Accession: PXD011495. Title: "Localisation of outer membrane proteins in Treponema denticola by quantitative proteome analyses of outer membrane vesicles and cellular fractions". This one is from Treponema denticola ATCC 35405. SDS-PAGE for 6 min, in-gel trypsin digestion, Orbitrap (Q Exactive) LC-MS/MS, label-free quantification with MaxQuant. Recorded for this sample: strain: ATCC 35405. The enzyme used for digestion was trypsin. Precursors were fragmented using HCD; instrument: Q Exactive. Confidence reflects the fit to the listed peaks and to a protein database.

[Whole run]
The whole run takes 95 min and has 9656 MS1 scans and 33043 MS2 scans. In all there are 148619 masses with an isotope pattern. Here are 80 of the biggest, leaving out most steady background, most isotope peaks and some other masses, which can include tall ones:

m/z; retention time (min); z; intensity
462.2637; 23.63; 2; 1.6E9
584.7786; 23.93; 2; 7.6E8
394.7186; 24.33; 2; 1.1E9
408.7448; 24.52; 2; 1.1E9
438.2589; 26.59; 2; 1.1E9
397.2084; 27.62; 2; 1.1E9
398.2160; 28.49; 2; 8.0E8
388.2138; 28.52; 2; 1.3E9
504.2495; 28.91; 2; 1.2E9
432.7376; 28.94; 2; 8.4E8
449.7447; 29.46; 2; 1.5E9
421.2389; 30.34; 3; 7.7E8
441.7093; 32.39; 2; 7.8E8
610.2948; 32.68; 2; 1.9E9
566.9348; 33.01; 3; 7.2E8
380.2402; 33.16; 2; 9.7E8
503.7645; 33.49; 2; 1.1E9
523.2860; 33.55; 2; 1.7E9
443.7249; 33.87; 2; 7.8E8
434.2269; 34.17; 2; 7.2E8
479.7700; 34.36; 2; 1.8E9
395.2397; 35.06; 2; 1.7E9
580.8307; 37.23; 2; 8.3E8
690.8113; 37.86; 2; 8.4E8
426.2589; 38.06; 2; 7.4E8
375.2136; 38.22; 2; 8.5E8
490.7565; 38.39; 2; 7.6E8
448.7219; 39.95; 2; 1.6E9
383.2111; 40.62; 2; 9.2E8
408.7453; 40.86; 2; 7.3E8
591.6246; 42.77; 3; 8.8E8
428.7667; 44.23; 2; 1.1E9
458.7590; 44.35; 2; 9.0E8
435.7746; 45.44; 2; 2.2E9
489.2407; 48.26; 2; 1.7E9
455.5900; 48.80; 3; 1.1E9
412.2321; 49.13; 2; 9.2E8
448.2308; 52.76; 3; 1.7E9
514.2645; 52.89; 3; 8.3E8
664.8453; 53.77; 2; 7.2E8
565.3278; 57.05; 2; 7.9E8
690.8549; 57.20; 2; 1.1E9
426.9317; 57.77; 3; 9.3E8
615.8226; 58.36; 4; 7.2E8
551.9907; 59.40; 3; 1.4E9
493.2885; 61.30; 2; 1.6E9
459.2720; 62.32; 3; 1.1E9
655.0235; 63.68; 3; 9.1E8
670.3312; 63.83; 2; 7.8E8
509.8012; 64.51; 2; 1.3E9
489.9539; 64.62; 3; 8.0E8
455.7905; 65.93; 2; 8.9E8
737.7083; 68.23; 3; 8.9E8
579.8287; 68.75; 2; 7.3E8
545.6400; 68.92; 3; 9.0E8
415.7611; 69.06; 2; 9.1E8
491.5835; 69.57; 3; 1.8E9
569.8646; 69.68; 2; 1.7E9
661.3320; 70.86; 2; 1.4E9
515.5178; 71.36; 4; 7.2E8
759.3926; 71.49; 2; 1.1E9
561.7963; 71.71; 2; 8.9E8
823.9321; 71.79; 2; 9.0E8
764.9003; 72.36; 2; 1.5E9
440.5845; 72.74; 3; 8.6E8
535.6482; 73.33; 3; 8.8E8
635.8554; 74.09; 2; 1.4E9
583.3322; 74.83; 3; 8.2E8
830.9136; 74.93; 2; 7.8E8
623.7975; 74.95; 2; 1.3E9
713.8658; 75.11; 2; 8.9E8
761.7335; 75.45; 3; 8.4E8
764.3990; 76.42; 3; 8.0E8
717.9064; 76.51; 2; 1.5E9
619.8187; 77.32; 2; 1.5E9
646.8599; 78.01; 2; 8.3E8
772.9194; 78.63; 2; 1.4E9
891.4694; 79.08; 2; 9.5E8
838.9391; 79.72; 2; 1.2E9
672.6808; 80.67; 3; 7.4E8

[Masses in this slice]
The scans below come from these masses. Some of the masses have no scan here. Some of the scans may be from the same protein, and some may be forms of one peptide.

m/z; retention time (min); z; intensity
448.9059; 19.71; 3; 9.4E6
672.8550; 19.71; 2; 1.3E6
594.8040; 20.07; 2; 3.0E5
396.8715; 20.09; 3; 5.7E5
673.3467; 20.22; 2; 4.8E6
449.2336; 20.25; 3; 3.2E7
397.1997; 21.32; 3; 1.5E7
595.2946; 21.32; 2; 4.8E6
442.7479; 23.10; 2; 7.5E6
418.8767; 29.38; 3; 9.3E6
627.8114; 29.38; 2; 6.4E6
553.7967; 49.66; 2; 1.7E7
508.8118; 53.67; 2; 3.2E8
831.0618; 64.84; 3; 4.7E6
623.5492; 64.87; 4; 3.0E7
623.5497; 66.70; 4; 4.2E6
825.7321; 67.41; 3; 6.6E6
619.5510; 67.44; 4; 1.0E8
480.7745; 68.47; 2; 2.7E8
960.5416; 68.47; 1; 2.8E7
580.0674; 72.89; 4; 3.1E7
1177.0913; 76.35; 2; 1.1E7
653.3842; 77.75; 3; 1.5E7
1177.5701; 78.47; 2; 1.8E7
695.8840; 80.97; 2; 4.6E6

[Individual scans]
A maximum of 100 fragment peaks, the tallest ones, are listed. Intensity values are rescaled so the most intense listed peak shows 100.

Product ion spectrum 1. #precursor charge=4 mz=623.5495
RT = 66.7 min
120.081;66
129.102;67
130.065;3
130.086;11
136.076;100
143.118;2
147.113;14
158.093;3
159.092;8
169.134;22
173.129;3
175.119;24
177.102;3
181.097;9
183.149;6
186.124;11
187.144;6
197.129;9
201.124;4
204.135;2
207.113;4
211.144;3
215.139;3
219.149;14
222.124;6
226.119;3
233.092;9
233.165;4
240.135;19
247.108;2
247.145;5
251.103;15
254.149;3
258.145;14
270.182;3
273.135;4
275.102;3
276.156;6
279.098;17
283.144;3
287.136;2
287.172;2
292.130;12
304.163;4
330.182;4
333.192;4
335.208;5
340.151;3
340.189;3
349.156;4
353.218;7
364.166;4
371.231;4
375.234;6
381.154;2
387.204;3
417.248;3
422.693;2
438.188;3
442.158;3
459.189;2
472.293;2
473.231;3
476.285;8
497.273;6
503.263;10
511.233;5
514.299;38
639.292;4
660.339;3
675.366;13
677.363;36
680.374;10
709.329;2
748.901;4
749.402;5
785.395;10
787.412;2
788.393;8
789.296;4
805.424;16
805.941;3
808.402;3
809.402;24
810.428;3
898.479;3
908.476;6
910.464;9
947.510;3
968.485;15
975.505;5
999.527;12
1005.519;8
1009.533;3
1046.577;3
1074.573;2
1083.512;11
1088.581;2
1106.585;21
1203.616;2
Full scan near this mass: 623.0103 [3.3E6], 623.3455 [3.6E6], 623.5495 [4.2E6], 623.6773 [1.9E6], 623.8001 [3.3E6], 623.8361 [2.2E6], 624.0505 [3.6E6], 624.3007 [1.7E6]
Assignment: M(ox)GAGHDGFFYTGKPVTEGFTSIR [90%]
Source protein: methylaspartate ammonia-lyase (TDE_2235, Q73KI3)
What each peak is:
* 136.076 = immonium Y
* 120.081 = immonium F
* 175.119 = y1
* 1106.585 = y10
* 680.374 = y6
* 910.464 = y8
* 476.285 = y4
* 375.234 = y3
* 789.296 = b8
* 1009.533 = y9
* 158.093 = y1-17
* 381.154 = internal-AGHD
* 1088.581 = y10-18
* 287.172 = internal-TGK

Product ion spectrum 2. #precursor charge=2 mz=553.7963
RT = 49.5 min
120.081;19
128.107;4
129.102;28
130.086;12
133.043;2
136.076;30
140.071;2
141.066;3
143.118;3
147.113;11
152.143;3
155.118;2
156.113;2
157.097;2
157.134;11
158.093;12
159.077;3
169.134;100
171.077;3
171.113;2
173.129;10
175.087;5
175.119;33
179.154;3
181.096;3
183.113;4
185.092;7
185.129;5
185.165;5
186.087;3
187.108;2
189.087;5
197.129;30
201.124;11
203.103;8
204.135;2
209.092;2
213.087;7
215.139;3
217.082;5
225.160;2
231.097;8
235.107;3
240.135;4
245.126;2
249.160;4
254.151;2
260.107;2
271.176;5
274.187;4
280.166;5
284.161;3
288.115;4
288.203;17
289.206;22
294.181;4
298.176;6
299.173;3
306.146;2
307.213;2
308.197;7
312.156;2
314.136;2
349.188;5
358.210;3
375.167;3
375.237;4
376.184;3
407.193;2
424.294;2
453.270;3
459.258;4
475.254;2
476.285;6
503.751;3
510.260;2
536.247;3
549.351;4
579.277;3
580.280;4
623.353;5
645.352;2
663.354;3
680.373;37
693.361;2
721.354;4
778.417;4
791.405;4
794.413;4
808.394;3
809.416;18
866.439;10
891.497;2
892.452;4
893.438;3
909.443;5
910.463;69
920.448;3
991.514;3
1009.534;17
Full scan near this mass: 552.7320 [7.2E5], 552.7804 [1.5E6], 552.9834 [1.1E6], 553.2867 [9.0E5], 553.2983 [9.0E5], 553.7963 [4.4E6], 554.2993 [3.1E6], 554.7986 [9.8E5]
Against scan 1, this peptide measures about 1384.59 Da lighter. The peaks in common include scan 1's y1, y3, y4, y6, y8 and y9.
Assignment: PVTEGFTSIR [99%]
Source protein: methylaspartate ammonia-lyase (TDE_2235, Q73KI3)
What each peak is:
* 169.134 = a2
* 910.463 = y8
* 680.373 = y6
* 175.119 = y1
* 197.129 = b2
* 120.081 = immonium F
* 809.416 = y7
* 288.203 = y2
* 1009.534 = y9
* 158.093 = y1-17
* 201.124 = internal-VT
* 173.129 = internal-VT-28
* 203.103 = internal-TE-28
* 231.097 = internal-TE
* 213.087 = internal-TE-18
* 298.176 = b3
* 476.285 = y4
* 271.176 = y2-17
* 623.353 = y5
* 189.087 = internal-TS
* 280.166 = b3-18
* 791.405 = y7-18
* 892.452 = y8-18
* 183.113 = internal-VT-18
* 375.237 = y3
* 459.258 = y4-17
* 171.077 = internal-TS-18
* 358.210 = y3-17
* 991.514 = y9-18
* 893.438 = y8-17
* 306.146 = internal-GFT

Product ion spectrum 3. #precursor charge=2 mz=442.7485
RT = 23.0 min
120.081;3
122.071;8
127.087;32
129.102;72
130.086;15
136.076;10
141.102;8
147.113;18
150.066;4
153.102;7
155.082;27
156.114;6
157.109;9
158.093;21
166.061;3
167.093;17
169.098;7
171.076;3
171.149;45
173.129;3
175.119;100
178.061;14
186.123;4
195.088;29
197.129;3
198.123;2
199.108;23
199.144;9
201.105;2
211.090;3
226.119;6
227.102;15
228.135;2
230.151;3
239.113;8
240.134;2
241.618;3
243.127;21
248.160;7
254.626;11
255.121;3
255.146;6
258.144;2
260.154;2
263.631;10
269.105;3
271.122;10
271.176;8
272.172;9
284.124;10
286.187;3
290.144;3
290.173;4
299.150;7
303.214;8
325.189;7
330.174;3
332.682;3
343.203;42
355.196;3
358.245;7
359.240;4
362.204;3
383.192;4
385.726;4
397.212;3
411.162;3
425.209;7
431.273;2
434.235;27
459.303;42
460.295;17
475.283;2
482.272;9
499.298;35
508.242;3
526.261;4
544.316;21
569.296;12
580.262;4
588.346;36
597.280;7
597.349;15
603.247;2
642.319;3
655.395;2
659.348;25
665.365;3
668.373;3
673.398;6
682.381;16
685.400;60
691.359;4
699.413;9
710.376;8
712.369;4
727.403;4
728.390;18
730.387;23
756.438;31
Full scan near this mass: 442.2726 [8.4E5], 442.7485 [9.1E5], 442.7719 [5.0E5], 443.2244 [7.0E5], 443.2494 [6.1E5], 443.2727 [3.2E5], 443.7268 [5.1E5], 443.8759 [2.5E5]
Assignment: RMHTALR [99%]
Source protein: methylaspartate ammonia-lyase (TDE_2235, Q73KI3)
What each peak is:
* 175.119 = y1
* 434.235 = parent-17^2+
* 158.093 = y1-17
* 728.390 = y6
* 460.295 = y4
* 682.381 = a6
* 597.349 = y5
* 254.626 = b4-18^2+
* 263.631 = b4^2+
* 271.122 = b2-17
* 157.109 = y1-18
* 271.176 = y2-17
* 710.376 = b6
* 425.209 = b3
* 299.150 = b5^2+
* 526.261 = b4
* 290.173 = y5-18^2+
* 359.240 = y3
* 580.262 = b5-17
* 290.144 = b5-18^2+
* 397.212 = a3
* 255.121 = b4-17^2+
* 508.242 = b4-18
* 260.154 = a2

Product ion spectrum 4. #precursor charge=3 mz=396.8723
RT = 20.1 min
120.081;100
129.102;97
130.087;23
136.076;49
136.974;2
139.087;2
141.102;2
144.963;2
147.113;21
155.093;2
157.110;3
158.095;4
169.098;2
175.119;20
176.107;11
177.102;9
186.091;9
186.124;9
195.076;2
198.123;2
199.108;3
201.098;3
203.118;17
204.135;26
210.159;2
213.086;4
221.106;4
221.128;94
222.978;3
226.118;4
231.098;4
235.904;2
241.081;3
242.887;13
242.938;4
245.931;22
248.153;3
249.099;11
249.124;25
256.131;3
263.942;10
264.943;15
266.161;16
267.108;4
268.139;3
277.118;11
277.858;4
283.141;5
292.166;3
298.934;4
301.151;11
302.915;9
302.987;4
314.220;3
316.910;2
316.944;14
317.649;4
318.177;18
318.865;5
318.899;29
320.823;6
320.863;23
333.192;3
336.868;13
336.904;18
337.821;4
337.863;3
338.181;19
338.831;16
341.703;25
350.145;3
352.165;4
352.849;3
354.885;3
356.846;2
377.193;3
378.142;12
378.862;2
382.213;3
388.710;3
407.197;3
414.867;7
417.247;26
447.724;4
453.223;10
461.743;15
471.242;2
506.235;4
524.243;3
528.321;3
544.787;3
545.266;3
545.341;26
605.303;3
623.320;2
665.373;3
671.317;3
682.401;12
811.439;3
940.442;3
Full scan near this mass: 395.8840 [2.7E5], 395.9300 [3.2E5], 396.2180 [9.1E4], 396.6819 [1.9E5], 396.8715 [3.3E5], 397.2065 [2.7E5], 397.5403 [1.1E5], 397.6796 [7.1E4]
Assignment: TFEEHKVNGK [99%]
Source protein: methylaspartate ammonia-lyase (TDE_2235, Q73KI3)
What each peak is:
* 120.081 = immonium F
* 129.102 = y1-18
* 221.128 = a2
* 417.247 = y4
* 545.341 = y5
* 204.135 = y2
* 341.703 = y6^2+
* 249.124 = b2
* 130.087 = y1-17
* 147.113 = y1
* 318.177 = y3
* 461.743 = y8-18^2+
* 682.401 = y6
* 301.151 = y3-17
* 186.124 = y2-18
* 333.192 = y6-17^2+
* 665.373 = y6-17
* 811.439 = y7

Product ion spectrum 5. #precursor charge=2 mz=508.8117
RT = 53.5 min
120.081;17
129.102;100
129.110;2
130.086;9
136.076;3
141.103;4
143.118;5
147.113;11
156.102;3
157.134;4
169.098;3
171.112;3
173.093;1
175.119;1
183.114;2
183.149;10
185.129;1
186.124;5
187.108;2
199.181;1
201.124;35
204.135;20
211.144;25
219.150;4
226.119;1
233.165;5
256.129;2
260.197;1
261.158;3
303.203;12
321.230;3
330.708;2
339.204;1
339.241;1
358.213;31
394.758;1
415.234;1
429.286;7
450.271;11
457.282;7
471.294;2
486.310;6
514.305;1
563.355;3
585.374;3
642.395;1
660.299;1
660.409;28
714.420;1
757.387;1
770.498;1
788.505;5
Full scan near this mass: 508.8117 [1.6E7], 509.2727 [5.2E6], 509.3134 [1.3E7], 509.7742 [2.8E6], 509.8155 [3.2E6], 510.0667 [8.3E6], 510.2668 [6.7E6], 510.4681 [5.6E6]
Assignment: DIKPLFVGK [99%]
Source protein: methylaspartate ammonia-lyase (TDE_2235, Q73KI3)
What each peak is:
* 129.102 = y1-18
* 201.124 = a2
* 358.213 = internal-PLF
* 660.409 = y6
* 204.135 = y2
* 120.081 = immonium F
* 303.203 = y3
* 450.271 = y4
* 147.113 = y1
* 130.086 = y1-17
* 457.282 = internal-PLFV
* 486.310 = internal-KPLF
* 788.505 = y7
* 186.124 = y2-18
* 563.355 = y5
* 187.108 = y2-17
* 330.708 = y6^2+
* 339.204 = b3-18
* 714.420 = b6
* 514.305 = internal-PLFVG
* 394.758 = y7^2+
* 339.241 = internal-IKP

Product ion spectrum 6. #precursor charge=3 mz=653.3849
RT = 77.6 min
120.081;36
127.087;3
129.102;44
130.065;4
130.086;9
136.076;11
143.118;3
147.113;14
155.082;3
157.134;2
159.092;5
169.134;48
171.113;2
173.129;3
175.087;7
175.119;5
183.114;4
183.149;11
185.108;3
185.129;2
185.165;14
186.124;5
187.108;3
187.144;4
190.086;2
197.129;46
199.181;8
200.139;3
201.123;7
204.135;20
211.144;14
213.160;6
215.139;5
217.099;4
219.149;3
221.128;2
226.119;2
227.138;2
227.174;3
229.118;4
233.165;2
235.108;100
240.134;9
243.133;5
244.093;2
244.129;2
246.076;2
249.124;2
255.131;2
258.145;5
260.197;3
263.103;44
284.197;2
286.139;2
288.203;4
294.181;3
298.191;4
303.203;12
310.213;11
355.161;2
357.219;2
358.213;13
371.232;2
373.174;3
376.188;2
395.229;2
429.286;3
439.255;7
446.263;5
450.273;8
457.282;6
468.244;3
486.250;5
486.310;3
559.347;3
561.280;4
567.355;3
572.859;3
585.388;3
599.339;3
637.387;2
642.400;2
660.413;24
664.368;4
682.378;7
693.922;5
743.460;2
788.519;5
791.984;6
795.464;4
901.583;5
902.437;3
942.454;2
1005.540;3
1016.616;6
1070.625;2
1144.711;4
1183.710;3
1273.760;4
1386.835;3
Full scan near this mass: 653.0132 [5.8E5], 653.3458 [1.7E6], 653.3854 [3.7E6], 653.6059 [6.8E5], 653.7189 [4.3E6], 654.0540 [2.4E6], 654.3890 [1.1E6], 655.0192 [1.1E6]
Relative to scan 5, the neutral mass is about 941.52 Da heavier. Shared peaks include that scan's y1, y2, y3, y4 and y6.
Assignment: DFIPVIEKDIKPLFVGK [99%]
Source protein: methylaspartate ammonia-lyase (TDE_2235, Q73KI3)
What each peak is:
* 235.108 = a2
* 169.134 = internal-PV-28
* 197.129 = internal-PV
* 129.102 = y1-18
* 263.103 = b2
* 120.081 = immonium F
* 660.413 = y6
* 204.135 = y2
* 147.113 = y1
* 185.165 = internal-VI-28
* 211.144 = internal-IP
* 358.213 = internal-FIP
* 303.203 = y3
* 183.149 = internal-IP-28
* 310.213 = internal-IPV
* 130.086 = y1-17
* 240.134 = internal-EK-18
* 450.273 = y4
* 682.378 = internal-PVIEKD
* 439.255 = internal-PVIE
* 201.123 = internal-DI-28
* 213.160 = internal-VI
* 457.282 = internal-FIPV
* 1016.616 = y9
* 791.984 = y14^2+
* 258.145 = internal-EK
* 186.124 = y2-18
* 215.139 = internal-IE-28
* 901.583 = y8
* 693.922 = y12^2+
* 243.133 = internal-IE
* 1144.711 = y10
* 1273.760 = y11
* 229.118 = internal-DI
* 572.859 = y10^2+
* 567.355 = internal-PVIEK
* 486.310 = internal-KPLF
* 187.108 = y2-17
* 373.174 = internal-EKD
* 1386.835 = y12
* 244.129 = internal-KD
* 637.387 = y11^2+
* 371.232 = internal-IEK
* 743.460 = y13^2+
* 376.188 = b3
* 355.161 = internal-EKD-18

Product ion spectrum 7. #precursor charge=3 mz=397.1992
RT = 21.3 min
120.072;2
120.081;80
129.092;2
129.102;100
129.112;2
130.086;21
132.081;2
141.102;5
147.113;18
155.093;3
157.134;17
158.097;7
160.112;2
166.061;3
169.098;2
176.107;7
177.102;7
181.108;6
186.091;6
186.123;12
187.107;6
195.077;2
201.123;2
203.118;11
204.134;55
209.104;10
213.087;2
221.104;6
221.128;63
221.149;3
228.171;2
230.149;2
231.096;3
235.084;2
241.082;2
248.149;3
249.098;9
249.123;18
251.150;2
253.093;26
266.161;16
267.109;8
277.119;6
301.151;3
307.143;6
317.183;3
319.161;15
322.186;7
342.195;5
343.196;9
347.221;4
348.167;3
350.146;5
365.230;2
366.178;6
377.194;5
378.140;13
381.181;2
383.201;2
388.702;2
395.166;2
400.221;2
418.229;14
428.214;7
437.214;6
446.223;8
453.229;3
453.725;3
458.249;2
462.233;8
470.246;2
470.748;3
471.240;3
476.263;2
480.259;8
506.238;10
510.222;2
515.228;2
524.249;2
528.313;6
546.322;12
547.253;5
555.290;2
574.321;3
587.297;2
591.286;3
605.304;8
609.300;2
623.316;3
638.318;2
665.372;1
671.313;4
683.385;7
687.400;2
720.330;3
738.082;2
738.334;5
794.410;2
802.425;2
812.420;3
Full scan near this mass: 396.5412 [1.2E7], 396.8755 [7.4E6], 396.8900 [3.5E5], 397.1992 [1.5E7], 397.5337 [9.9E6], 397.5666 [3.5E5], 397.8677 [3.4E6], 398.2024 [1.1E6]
Relative to scan 4, the neutral mass is about 0.98 Da heavier. Shared peaks include that scan's b2, y1 and y2. Shifted by that mass, divided by the ion's charge: scan 4's y3 to 319.161, y4 to 418.229, y5 to 546.322, y6 to 683.385, y6^2+ to 342.195.
Assignment: TFEEHKVN(deam)GK [99%]
Source protein: methylaspartate ammonia-lyase (TDE_2235, Q73KI3)
What each peak is:
* 129.102 = y1-18
* 120.081 = immonium F
* 221.128 = a2
* 204.134 = y2
* 130.086 = y1-17
* 249.123 = b2
* 147.113 = y1
* 266.161 = internal-HK
* 319.161 = y3
* 418.229 = y4
* 546.322 = y5
* 186.123 = y2-18
* 249.098 = internal-EH-18
* 343.196 = internal-KVN(deam)
* 480.259 = internal-HKVN(deam)
* 462.233 = y8-18^2+
* 267.109 = internal-EH
* 683.385 = y6
* 187.107 = y2-17
* 277.119 = internal-FE
* 342.195 = y6^2+
* 812.420 = y7
* 471.240 = y8^2+
* 301.151 = y3-18
* 794.410 = y7-18
* 400.221 = y4-18
* 365.230 = internal-HKV
* 228.171 = internal-KV
* 524.249 = internal-EEHK

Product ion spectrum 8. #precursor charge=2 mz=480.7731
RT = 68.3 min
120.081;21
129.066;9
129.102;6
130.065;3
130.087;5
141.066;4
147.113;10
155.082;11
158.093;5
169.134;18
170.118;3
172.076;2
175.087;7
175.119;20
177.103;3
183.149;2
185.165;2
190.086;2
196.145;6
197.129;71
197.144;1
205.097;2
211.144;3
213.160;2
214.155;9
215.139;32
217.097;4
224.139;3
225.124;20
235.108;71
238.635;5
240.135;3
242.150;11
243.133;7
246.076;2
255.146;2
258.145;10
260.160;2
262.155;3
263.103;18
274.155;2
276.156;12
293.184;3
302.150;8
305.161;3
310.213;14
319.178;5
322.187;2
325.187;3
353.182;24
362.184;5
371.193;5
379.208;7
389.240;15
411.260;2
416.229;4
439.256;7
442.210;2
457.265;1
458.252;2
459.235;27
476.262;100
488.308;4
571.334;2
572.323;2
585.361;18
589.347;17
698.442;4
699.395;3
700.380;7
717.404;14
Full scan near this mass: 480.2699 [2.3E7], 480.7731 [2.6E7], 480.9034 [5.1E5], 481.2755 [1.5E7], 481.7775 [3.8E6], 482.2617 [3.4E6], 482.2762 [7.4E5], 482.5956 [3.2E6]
Compared with scan 6, the neutral mass is about 997.60 Da lighter. Recurring here: that scan's b2 and y1. Shifted by that mass, divided by the ion's charge: that scan's y11 to 276.156 (y2 here), y12 to 389.240 (y3 here), y14^2+ to 293.184 (y5^2+ here).
Assignment: DFIPVIEK [98%]
Source protein: methylaspartate ammonia-lyase (TDE_2235, Q73KI3)
What each peak is:
* 235.108 = a2
* 120.081 = immonium F
* 585.361 = y5
* 263.103 = b2
* 389.240 = y3
* 310.213 = internal-IPV
* 276.156 = y2
* 258.145 = y2-18
* 147.113 = y1
* 439.256 = internal-PVIE
* 129.102 = y1-18
* 130.087 = y1-17
* 488.308 = y4
* 698.442 = y6
* 293.184 = y5^2+
Likely co-fragmented peptide: ELQIPGFR (2+, m/z 480.27): y1 175.119, b2 243.133, y2 322.187, b3 371.193, y3 379.208, y4 476.262, y5 589.347, y6 717.404

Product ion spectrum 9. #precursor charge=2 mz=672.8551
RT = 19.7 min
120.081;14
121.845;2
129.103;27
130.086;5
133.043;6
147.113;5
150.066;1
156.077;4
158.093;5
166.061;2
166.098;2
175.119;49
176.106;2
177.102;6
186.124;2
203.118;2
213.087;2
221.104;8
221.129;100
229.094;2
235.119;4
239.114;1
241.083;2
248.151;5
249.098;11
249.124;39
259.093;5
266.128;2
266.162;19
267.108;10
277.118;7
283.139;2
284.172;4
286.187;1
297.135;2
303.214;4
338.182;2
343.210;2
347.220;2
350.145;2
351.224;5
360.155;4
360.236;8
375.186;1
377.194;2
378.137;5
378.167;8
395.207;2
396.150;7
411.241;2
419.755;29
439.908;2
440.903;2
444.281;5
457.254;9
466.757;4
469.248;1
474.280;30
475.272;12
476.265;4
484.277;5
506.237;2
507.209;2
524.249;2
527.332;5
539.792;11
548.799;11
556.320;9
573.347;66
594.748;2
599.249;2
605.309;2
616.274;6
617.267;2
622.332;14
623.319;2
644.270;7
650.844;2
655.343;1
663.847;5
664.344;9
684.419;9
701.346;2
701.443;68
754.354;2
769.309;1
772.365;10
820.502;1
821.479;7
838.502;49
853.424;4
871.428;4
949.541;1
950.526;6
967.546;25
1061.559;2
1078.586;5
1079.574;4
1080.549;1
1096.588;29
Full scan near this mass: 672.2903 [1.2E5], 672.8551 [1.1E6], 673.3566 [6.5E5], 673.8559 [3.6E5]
Against scan 4, this peptide measures about 156.10 Da heavier. The peaks in common include scan 4's b2. Shifted by that mass: scan 4's y1 to 303.214 (y2 here), y2 to 360.236 (y3 here), y3 to 474.280 (y4 here), y4 to 573.347 (y5 here), y5 to 701.443 (y6 here).
Assignment: TFEEHKVNGKR [99%]
Source protein: methylaspartate ammonia-lyase (TDE_2235, Q73KI3)
What each peak is:
* 221.129 = a2
* 701.443 = y6
* 573.347 = y5
* 175.119 = y1
* 838.502 = y7
* 249.124 = b2
* 474.280 = y4
* 1096.588 = y9
* 419.755 = y7^2+
* 967.546 = y8
* 266.162 = internal-HK
* 622.332 = y10^2+
* 120.081 = immonium F
* 475.272 = y8-18^2+
* 548.799 = y9^2+
* 539.792 = y9-18^2+
* 249.098 = internal-EH-18
* 267.108 = internal-EH
* 772.365 = b6
* 556.320 = y5-17
* 664.344 = parent-17^2+
* 684.419 = y6-17
* 457.254 = y4-17
* 360.236 = y3
* 378.167 = b3
* 644.270 = b5
* 277.118 = internal-FE
* 396.150 = internal-EEH
* 821.479 = y7-17
* 616.274 = a5
* 950.526 = y8-17
* 484.277 = y8^2+
* 1078.586 = y9-18
* 259.093 = internal-EE
* 351.224 = y6^2+
* 663.847 = parent-18^2+
* 158.093 = y1-17
* 853.424 = b7-18
* 360.155 = b3-18
* 871.428 = b7
* 303.214 = y2
* 507.209 = b4
* 524.249 = internal-EEHK
* 241.083 = internal-EE-18
* 343.210 = y3-17
* 377.194 = internal-EHK-18
* 411.241 = y7-17^2+
* 395.207 = internal-EHK
* 186.124 = internal-GK
* 754.354 = b6-18
* 239.114 = internal-EH-28
* 949.541 = y8-18
* 286.187 = y2-17

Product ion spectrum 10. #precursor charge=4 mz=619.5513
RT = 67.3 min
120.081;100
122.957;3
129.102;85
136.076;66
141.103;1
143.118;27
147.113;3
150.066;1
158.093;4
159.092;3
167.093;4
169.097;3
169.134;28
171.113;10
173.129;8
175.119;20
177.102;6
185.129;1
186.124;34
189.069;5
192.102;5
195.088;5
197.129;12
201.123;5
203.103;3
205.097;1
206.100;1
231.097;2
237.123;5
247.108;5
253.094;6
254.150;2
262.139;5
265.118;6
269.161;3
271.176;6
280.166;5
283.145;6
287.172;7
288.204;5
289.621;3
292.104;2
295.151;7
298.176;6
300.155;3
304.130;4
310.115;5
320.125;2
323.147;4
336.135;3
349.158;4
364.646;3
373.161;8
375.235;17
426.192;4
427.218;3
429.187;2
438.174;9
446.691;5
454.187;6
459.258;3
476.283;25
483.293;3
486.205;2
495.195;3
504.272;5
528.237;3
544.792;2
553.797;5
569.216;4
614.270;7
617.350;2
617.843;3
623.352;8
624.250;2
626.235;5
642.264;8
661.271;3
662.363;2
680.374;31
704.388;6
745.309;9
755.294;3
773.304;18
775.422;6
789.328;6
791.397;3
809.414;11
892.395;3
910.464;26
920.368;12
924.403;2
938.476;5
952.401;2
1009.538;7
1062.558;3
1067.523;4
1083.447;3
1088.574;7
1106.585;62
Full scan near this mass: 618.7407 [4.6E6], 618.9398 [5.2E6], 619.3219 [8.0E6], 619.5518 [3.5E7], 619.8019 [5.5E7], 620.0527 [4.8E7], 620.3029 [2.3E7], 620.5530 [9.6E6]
Relative to scan 1, this peptide measures about 15.99 Da lighter. Shared peaks include scan 1's y1, y3, y4, y6, y8, y9 and y10. Moved by the same mass: that scan's b8 to 773.304.
Assignment: MGAGHDGFFYTGKPVTEGFTSIR [99%]
Source protein: methylaspartate ammonia-lyase (TDE_2235, Q73KI3)
What each peak is:
* 120.081 = immonium F
* 136.076 = immonium Y
* 1106.585 = y10
* 186.124 = internal-GK
* 680.374 = y6
* 169.134 = internal-PV-28
* 910.464 = y8
* 476.283 = y4
* 175.119 = y1
* 773.304 = b8
* 375.235 = y3
* 197.129 = internal-PV
* 920.368 = b9
* 809.414 = y7
* 745.309 = a8
* 173.129 = internal-VT-28
* 623.352 = y5
* 1088.574 = y10-18
* 287.172 = internal-TGK
* 1009.538 = y9
* 298.176 = internal-PVT
* 177.102 = internal-GF-28
* 265.118 = internal-YT
* 454.187 = b5
* 271.176 = y2-17
* 253.094 = internal-HD
* 553.797 = y10^2+
* 195.088 = internal-GH
* 237.123 = internal-YT-28
* 189.069 = b2
* 201.123 = internal-VT
* 247.108 = internal-YT-18
* 626.235 = b7
* 288.204 = y2
* 310.115 = internal-GHD
* 280.166 = internal-PVT-18
* 569.216 = b6
* 167.093 = internal-GH-28
* 426.192 = a5
* 323.147 = internal-GAGH
* 158.093 = y1-17
* 427.218 = internal-PVTE
* 269.161 = internal-TGK-18
* 203.103 = internal-TE-28
* 755.294 = b8-18
* 459.258 = y4-17
* 617.843 = y11^2+
* 1083.447 = b10
* 231.097 = internal-TE
* 320.125 = internal-DGF
* 544.792 = y10-18^2+
* 662.363 = y6-18
* 205.097 = internal-GF

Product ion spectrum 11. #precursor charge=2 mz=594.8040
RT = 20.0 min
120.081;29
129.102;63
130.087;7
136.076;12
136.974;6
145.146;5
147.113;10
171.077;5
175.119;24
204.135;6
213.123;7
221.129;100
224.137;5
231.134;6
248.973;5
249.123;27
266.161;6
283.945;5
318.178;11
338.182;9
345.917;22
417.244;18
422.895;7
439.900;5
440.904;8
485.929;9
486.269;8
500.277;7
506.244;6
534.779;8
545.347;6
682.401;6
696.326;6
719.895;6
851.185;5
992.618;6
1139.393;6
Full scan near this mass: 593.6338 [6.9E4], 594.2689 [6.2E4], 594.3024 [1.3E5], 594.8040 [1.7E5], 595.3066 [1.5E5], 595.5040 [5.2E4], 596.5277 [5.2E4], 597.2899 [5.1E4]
The same neutral mass as scan 4, in a different charge state and at about the same time. Recurring here: that scan's b2, y1, y2, y3, y4, y5 and y6.
Assignment: TFEEHKVNGK [99%]
Source protein: methylaspartate ammonia-lyase (TDE_2235, Q73KI3)
What each peak is:
* 221.129 = a2
* 129.102 = y1-18
* 120.081 = immonium F
* 249.123 = b2
* 417.244 = y4
* 318.178 = y3
* 147.113 = y1
* 130.087 = y1-17
* 204.135 = y2
* 266.161 = internal-HK
* 682.401 = y6
* 545.347 = y5

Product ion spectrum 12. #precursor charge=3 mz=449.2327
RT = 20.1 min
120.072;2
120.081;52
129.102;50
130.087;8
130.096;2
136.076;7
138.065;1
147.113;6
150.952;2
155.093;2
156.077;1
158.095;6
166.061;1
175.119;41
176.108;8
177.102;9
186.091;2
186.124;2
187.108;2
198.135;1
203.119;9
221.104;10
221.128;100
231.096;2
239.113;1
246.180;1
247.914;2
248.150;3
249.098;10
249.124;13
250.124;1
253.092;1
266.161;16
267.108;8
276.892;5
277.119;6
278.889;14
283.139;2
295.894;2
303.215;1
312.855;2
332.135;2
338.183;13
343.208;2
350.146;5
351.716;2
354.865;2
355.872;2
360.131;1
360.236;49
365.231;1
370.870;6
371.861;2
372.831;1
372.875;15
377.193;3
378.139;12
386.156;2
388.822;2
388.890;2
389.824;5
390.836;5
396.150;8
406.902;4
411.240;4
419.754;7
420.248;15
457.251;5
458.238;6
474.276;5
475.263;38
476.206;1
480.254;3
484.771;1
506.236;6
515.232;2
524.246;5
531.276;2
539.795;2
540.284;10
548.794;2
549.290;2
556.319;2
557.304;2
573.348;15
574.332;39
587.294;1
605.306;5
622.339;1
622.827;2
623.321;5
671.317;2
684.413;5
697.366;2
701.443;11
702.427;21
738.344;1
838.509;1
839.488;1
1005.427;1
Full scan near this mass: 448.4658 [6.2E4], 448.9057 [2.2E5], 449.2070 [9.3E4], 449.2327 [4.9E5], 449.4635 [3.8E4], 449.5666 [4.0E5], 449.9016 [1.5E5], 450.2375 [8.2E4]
Relative to scan 9, the neutral mass is about 0.98 Da heavier. Shared peaks include scan 9's b2, y1, y2 and y3. Moved by the same mass, divided by the ion's charge: that scan's y4 to 475.263, y5 to 574.332, y6 to 702.427, y6^2+ to 351.716, y7 to 839.488.
Assignment: TFEEHKVN(deam)GKR [99%]
Source protein: methylaspartate ammonia-lyase (TDE_2235, Q73KI3)
What each peak is:
* 221.128 = a2
* 120.081 = immonium F
* 360.236 = y3
* 175.119 = y1
* 574.332 = y5
* 475.263 = y4
* 702.427 = y6
* 266.161 = internal-HK
* 420.248 = y7^2+
* 249.124 = b2
* 378.139 = internal-EEH-18
* 540.284 = y9-18^2+
* 249.098 = internal-EH-18
* 267.108 = internal-EH
* 396.150 = internal-EEH
* 458.238 = y4-17
* 277.119 = internal-FE
* 158.095 = y1-17
* 524.246 = internal-EEHK
* 457.251 = y4-18
* 186.124 = internal-GK
* 557.304 = y5-17
* 549.290 = y9^2+
* 343.208 = y3-17
* 351.716 = y6^2+
* 622.827 = y10^2+
* 365.231 = internal-HKV
* 839.488 = y7
* 484.771 = y8^2+
* 239.113 = internal-EH-28
* 303.215 = y2

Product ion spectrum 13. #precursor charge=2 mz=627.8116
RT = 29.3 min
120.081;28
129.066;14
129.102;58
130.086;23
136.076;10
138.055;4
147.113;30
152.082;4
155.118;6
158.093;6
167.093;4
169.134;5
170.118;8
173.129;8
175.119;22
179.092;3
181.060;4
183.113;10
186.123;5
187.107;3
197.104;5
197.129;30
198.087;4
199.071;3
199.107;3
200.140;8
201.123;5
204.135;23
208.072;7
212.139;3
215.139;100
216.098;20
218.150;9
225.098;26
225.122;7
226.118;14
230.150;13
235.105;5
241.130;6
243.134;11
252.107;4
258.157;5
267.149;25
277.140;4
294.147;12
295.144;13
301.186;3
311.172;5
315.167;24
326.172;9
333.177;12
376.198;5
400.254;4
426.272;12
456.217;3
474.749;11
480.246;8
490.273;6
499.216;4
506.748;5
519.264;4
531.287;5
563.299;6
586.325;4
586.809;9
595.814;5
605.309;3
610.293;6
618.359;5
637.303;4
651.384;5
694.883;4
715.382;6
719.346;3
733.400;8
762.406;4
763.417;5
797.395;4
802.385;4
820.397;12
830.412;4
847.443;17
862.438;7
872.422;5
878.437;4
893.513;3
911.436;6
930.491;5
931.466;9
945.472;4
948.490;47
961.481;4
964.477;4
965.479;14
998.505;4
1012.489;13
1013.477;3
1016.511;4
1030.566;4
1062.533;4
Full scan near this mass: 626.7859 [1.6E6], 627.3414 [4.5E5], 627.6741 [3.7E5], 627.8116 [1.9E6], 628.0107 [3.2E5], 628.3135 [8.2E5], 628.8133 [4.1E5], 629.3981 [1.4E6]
Assignment: EITNFREM(ox)AK [99%]
Source protein: methylaspartate ammonia-lyase (TDE_2235, Q73KI3)
What each peak is:
* 215.139 = a2
* 129.102 = y1-18
* 948.490 = y8-64
* 147.113 = y1
* 120.081 = immonium F
* 130.086 = y1-17
* 847.443 = y7-64
* 1012.489 = y8
* 243.134 = b2
* 474.749 = y8-64^2+
* 326.172 = b3-18
* 218.150 = y2
* 200.140 = y2-18
* 733.400 = y6-64
* 225.122 = b2-18
* 911.436 = y7
* 563.299 = y9^2+
* 595.814 = parent-64^2+
* 201.123 = y2-17
* 506.748 = y8^2+
* 531.287 = y9-64^2+
* 872.422 = b7-18
* 797.395 = y6
* 519.264 = internal-TNFR
* 301.186 = y3-64
* 456.217 = y7^2+

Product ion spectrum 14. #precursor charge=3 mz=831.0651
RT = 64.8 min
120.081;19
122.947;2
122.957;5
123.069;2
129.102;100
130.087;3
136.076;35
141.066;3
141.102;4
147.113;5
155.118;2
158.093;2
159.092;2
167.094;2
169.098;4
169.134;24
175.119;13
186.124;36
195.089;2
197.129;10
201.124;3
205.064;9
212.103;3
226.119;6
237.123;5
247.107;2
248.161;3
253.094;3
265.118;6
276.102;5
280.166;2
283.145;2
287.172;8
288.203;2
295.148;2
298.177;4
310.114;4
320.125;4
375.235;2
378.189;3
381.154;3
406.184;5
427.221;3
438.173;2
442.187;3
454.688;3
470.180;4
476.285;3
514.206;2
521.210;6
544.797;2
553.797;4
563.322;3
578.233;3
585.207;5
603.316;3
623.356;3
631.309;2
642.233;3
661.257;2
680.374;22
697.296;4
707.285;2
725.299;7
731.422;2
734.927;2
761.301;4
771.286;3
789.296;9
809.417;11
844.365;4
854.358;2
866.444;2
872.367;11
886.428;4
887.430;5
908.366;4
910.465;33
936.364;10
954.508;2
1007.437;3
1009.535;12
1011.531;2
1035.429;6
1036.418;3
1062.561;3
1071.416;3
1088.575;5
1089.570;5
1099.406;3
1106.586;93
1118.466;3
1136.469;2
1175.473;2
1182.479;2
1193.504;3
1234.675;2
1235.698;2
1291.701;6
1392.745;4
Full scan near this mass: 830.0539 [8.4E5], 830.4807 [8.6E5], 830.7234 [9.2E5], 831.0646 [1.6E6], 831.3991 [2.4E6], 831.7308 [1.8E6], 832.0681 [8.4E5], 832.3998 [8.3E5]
The same neutral mass as scan 1, at another charge, but 2 min earlier. Recurring here: scan 1's b8, y1, y3, y4, y6, y8, y9 and y10.
Assignment: M(ox)GAGHDGFFYTGKPVTEGFTSIR [99%]
Source protein: methylaspartate ammonia-lyase (TDE_2235, Q73KI3)
What each peak is:
* 1106.586 = y10
* 186.124 = internal-GK
* 136.076 = immonium Y
* 910.465 = y8
* 169.134 = internal-PV-28
* 680.374 = y6
* 120.081 = immonium F
* 175.119 = y1
* 1009.535 = y9
* 872.367 = b9-64
* 809.417 = y7
* 936.364 = b9
* 197.129 = internal-PV
* 205.064 = b2
* 789.296 = b8
* 287.172 = internal-TGK
* 725.299 = b8-64
* 1291.701 = y12
* 265.118 = internal-YT
* 521.210 = b6-64
* 1035.429 = b10-64
* 585.207 = b6
* 237.123 = internal-YT-28
* 406.184 = b5-64
* 276.102 = b3
* 1089.570 = y10-17
* 1088.575 = y10-18
* 553.797 = y10^2+
* 298.177 = internal-PVT
* 761.301 = a8
* 1392.745 = y13
* 310.114 = internal-GHD
* 470.180 = b5
* 320.125 = internal-DGF
* 623.356 = y5
* 212.103 = b3-64
* 442.187 = a5
* 253.094 = internal-HD
* 578.233 = b7-64
* 381.154 = internal-AGHD
* 201.124 = internal-VT
* 427.221 = internal-PVTE
* 642.233 = b7
* 1193.504 = b12-64
* 476.285 = y4
* 141.066 = b2-64
* 771.286 = b8-18
* 158.093 = y1-17
* 195.089 = internal-GH
* 1182.479 = b11-18
* 375.235 = y3
* 167.094 = internal-GH-28
* 1234.675 = y11
* 280.166 = internal-PVT-18
* 631.309 = internal-PVTEGF
* 544.797 = y10-18^2+
* 247.107 = internal-YT-18
* 288.203 = y2

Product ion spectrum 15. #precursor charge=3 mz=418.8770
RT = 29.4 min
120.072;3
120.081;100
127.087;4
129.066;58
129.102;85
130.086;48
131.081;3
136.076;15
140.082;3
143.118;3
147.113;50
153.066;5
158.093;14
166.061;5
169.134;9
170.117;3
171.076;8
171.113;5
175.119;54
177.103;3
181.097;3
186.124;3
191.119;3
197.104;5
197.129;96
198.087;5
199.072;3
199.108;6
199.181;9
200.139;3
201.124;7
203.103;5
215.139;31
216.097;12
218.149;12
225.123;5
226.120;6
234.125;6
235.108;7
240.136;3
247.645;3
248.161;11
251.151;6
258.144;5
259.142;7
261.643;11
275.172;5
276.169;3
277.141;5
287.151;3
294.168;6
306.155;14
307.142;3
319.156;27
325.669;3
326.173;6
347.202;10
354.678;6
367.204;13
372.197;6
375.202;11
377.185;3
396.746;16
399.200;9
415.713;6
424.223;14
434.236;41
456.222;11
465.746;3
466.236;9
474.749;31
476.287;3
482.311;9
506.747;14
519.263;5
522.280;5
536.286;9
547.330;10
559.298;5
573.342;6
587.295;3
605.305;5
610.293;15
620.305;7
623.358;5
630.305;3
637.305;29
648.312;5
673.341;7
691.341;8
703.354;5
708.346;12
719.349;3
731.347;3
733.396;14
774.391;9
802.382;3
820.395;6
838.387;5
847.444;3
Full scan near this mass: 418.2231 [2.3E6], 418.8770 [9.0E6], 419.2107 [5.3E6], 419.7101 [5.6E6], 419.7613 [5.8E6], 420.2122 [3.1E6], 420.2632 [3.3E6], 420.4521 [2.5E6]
The same neutral mass as scan 13, in a different charge state and at about the same time. Recurring here: that scan's y1, y2, y7^2+ and y8^2+.
Assignment: EITNFREM(ox)AK [99%]
Source protein: methylaspartate ammonia-lyase (TDE_2235, Q73KI3)
What each peak is:
* 120.081 = immonium F
* 129.102 = y1-18
* 147.113 = y1
* 130.086 = y1-17
* 215.139 = a2
* 474.749 = y8-64^2+
* 424.223 = y7-64^2+
* 506.747 = y8^2+
* 733.396 = y6-64
* 367.204 = y6-64^2+
* 218.149 = y2
* 456.222 = y7^2+
* 399.200 = y6^2+
* 201.124 = y2-17
* 372.197 = b6-18^2+
* 326.173 = b3-18
* 225.123 = b2-18
* 605.305 = b5
* 519.263 = internal-TNFR
* 325.669 = y5^2+
* 847.444 = y7-64
* 200.139 = y2-18
Likely co-fragmented peptide: HRVEDALSATR (3+, m/z 418.89): y1 175.119, y2 276.169, b2 294.168, y3 347.202, y4 434.236, b4 522.280, b5 637.305, b6 708.346

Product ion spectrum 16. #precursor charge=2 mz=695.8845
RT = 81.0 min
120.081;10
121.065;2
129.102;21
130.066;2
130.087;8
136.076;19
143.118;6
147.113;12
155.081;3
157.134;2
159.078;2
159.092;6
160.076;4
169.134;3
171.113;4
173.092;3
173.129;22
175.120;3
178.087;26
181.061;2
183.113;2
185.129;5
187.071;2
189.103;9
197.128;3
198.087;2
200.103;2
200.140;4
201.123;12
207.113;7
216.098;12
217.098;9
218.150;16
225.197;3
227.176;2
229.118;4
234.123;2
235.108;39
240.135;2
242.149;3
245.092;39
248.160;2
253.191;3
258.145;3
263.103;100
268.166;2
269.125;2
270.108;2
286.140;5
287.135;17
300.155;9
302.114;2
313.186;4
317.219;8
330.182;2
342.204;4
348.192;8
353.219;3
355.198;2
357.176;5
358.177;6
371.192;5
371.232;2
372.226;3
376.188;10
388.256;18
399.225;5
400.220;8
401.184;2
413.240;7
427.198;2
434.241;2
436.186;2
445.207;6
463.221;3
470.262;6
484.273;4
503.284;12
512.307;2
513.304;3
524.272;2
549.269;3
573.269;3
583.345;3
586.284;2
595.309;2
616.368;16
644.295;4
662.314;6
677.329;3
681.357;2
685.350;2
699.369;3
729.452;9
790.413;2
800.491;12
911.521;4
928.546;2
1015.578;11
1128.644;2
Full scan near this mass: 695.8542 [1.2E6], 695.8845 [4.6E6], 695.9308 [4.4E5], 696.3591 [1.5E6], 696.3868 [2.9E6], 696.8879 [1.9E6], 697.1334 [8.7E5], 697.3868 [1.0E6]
Assignment: (ac)-YGISQAILDAVAK [85%]
Source protein: methylaspartate ammonia-lyase (TDE_2235, Q73KI3)
What each peak is:
* 263.103 = b2
* 245.092 = b2-18
* 235.108 = a2
* 178.087 = a1
* 129.102 = y1-18
* 136.076 = immonium Y
* 388.256 = y4
* 287.135 = internal-SQA
* 616.368 = y6
* 218.150 = y2
* 800.491 = y8
* 147.113 = y1
* 216.098 = internal-SQ
* 201.123 = y2-17
* 503.284 = y5
* 1015.578 = y10
* 376.188 = b3
* 300.155 = internal-LDA
* 729.452 = y7
* 348.192 = a3
* 317.219 = y3
* 400.220 = internal-ISQA
* 130.087 = y1-17
* 413.240 = internal-AILD
* 358.177 = b3-18
* 445.207 = b4-18
* 662.314 = b6
* 143.118 = internal-GI-28
* 286.140 = internal-DAV
* 185.129 = internal-AI
* 399.225 = internal-LDAV
* 357.176 = internal-DAVA
* 229.118 = internal-LD
* 171.113 = internal-GI
* 342.204 = internal-ILD
* 200.140 = y2-18
* 911.521 = y9-17
* 313.186 = internal-QAI
* 242.149 = internal-AVA
* 463.221 = b4
* 258.145 = internal-GIS
* 573.269 = b5-18
* 928.546 = y9
* 200.103 = internal-QA
* 240.135 = internal-GIS-18
* 157.134 = internal-AI-28
* 187.071 = internal-DA
* 371.232 = y4-17
* 227.176 = internal-IL
* 269.125 = internal-SQA-18
* 198.087 = internal-SQ-18
* 159.078 = internal-DA-28

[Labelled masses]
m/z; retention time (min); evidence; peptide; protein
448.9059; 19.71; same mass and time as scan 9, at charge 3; TFEEHKVNGKR; methylaspartate ammonia-lyase (Q73KI3)
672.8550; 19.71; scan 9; TFEEHKVNGKR; methylaspartate ammonia-lyase (Q73KI3)
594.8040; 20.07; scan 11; TFEEHKVNGK; methylaspartate ammonia-lyase (Q73KI3)
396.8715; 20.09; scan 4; TFEEHKVNGK; methylaspartate ammonia-lyase (Q73KI3)
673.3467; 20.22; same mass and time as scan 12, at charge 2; TFEEHKVN(deam)GKR; methylaspartate ammonia-lyase (Q73KI3)
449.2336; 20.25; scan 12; TFEEHKVN(deam)GKR; methylaspartate ammonia-lyase (Q73KI3)
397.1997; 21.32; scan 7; TFEEHKVN(deam)GK; methylaspartate ammonia-lyase (Q73KI3)
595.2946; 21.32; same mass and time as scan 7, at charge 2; TFEEHKVN(deam)GK; methylaspartate ammonia-lyase (Q73KI3)
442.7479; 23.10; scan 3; RMHTALR; methylaspartate ammonia-lyase (Q73KI3)
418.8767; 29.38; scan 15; EITNFREM(ox)AK; methylaspartate ammonia-lyase (Q73KI3)
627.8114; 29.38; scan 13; EITNFREM(ox)AK; methylaspartate ammonia-lyase (Q73KI3)
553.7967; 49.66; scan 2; PVTEGFTSIR; methylaspartate ammonia-lyase (Q73KI3)
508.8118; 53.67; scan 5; DIKPLFVGK; methylaspartate ammonia-lyase (Q73KI3)
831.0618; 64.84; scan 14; M(ox)GAGHDGFFYTGKPVTEGFTSIR; methylaspartate ammonia-lyase (Q73KI3)
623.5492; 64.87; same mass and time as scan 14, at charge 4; M(ox)GAGHDGFFYTGKPVTEGFTSIR; methylaspartate ammonia-lyase (Q73KI3)
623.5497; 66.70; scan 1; M(ox)GAGHDGFFYTGKPVTEGFTSIR; methylaspartate ammonia-lyase (Q73KI3)
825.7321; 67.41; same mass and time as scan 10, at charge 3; MGAGHDGFFYTGKPVTEGFTSIR; methylaspartate ammonia-lyase (Q73KI3)
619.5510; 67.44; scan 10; MGAGHDGFFYTGKPVTEGFTSIR; methylaspartate ammonia-lyase (Q73KI3)
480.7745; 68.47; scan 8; DFIPVIEK; methylaspartate ammonia-lyase (Q73KI3)
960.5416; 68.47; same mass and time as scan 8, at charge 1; DFIPVIEK; methylaspartate ammonia-lyase (Q73KI3)
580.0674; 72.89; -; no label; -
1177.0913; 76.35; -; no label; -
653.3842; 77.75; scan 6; DFIPVIEKDIKPLFVGK; methylaspartate ammonia-lyase (Q73KI3)
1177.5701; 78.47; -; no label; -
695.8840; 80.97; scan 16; (ac)-YGISQAILDAVAK; methylaspartate ammonia-lyase (Q73KI3)

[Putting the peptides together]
- Scans 1, 2, 3, 4, 5, 6, 7, 8, 9, 10, 11, 12, 13, 14, 15 and 16: 10 peptides of methylaspartate ammonia-lyase (TDE_2235, Q73KI3). These scans cover residues 25-47 and 88-144 of its 412 residues.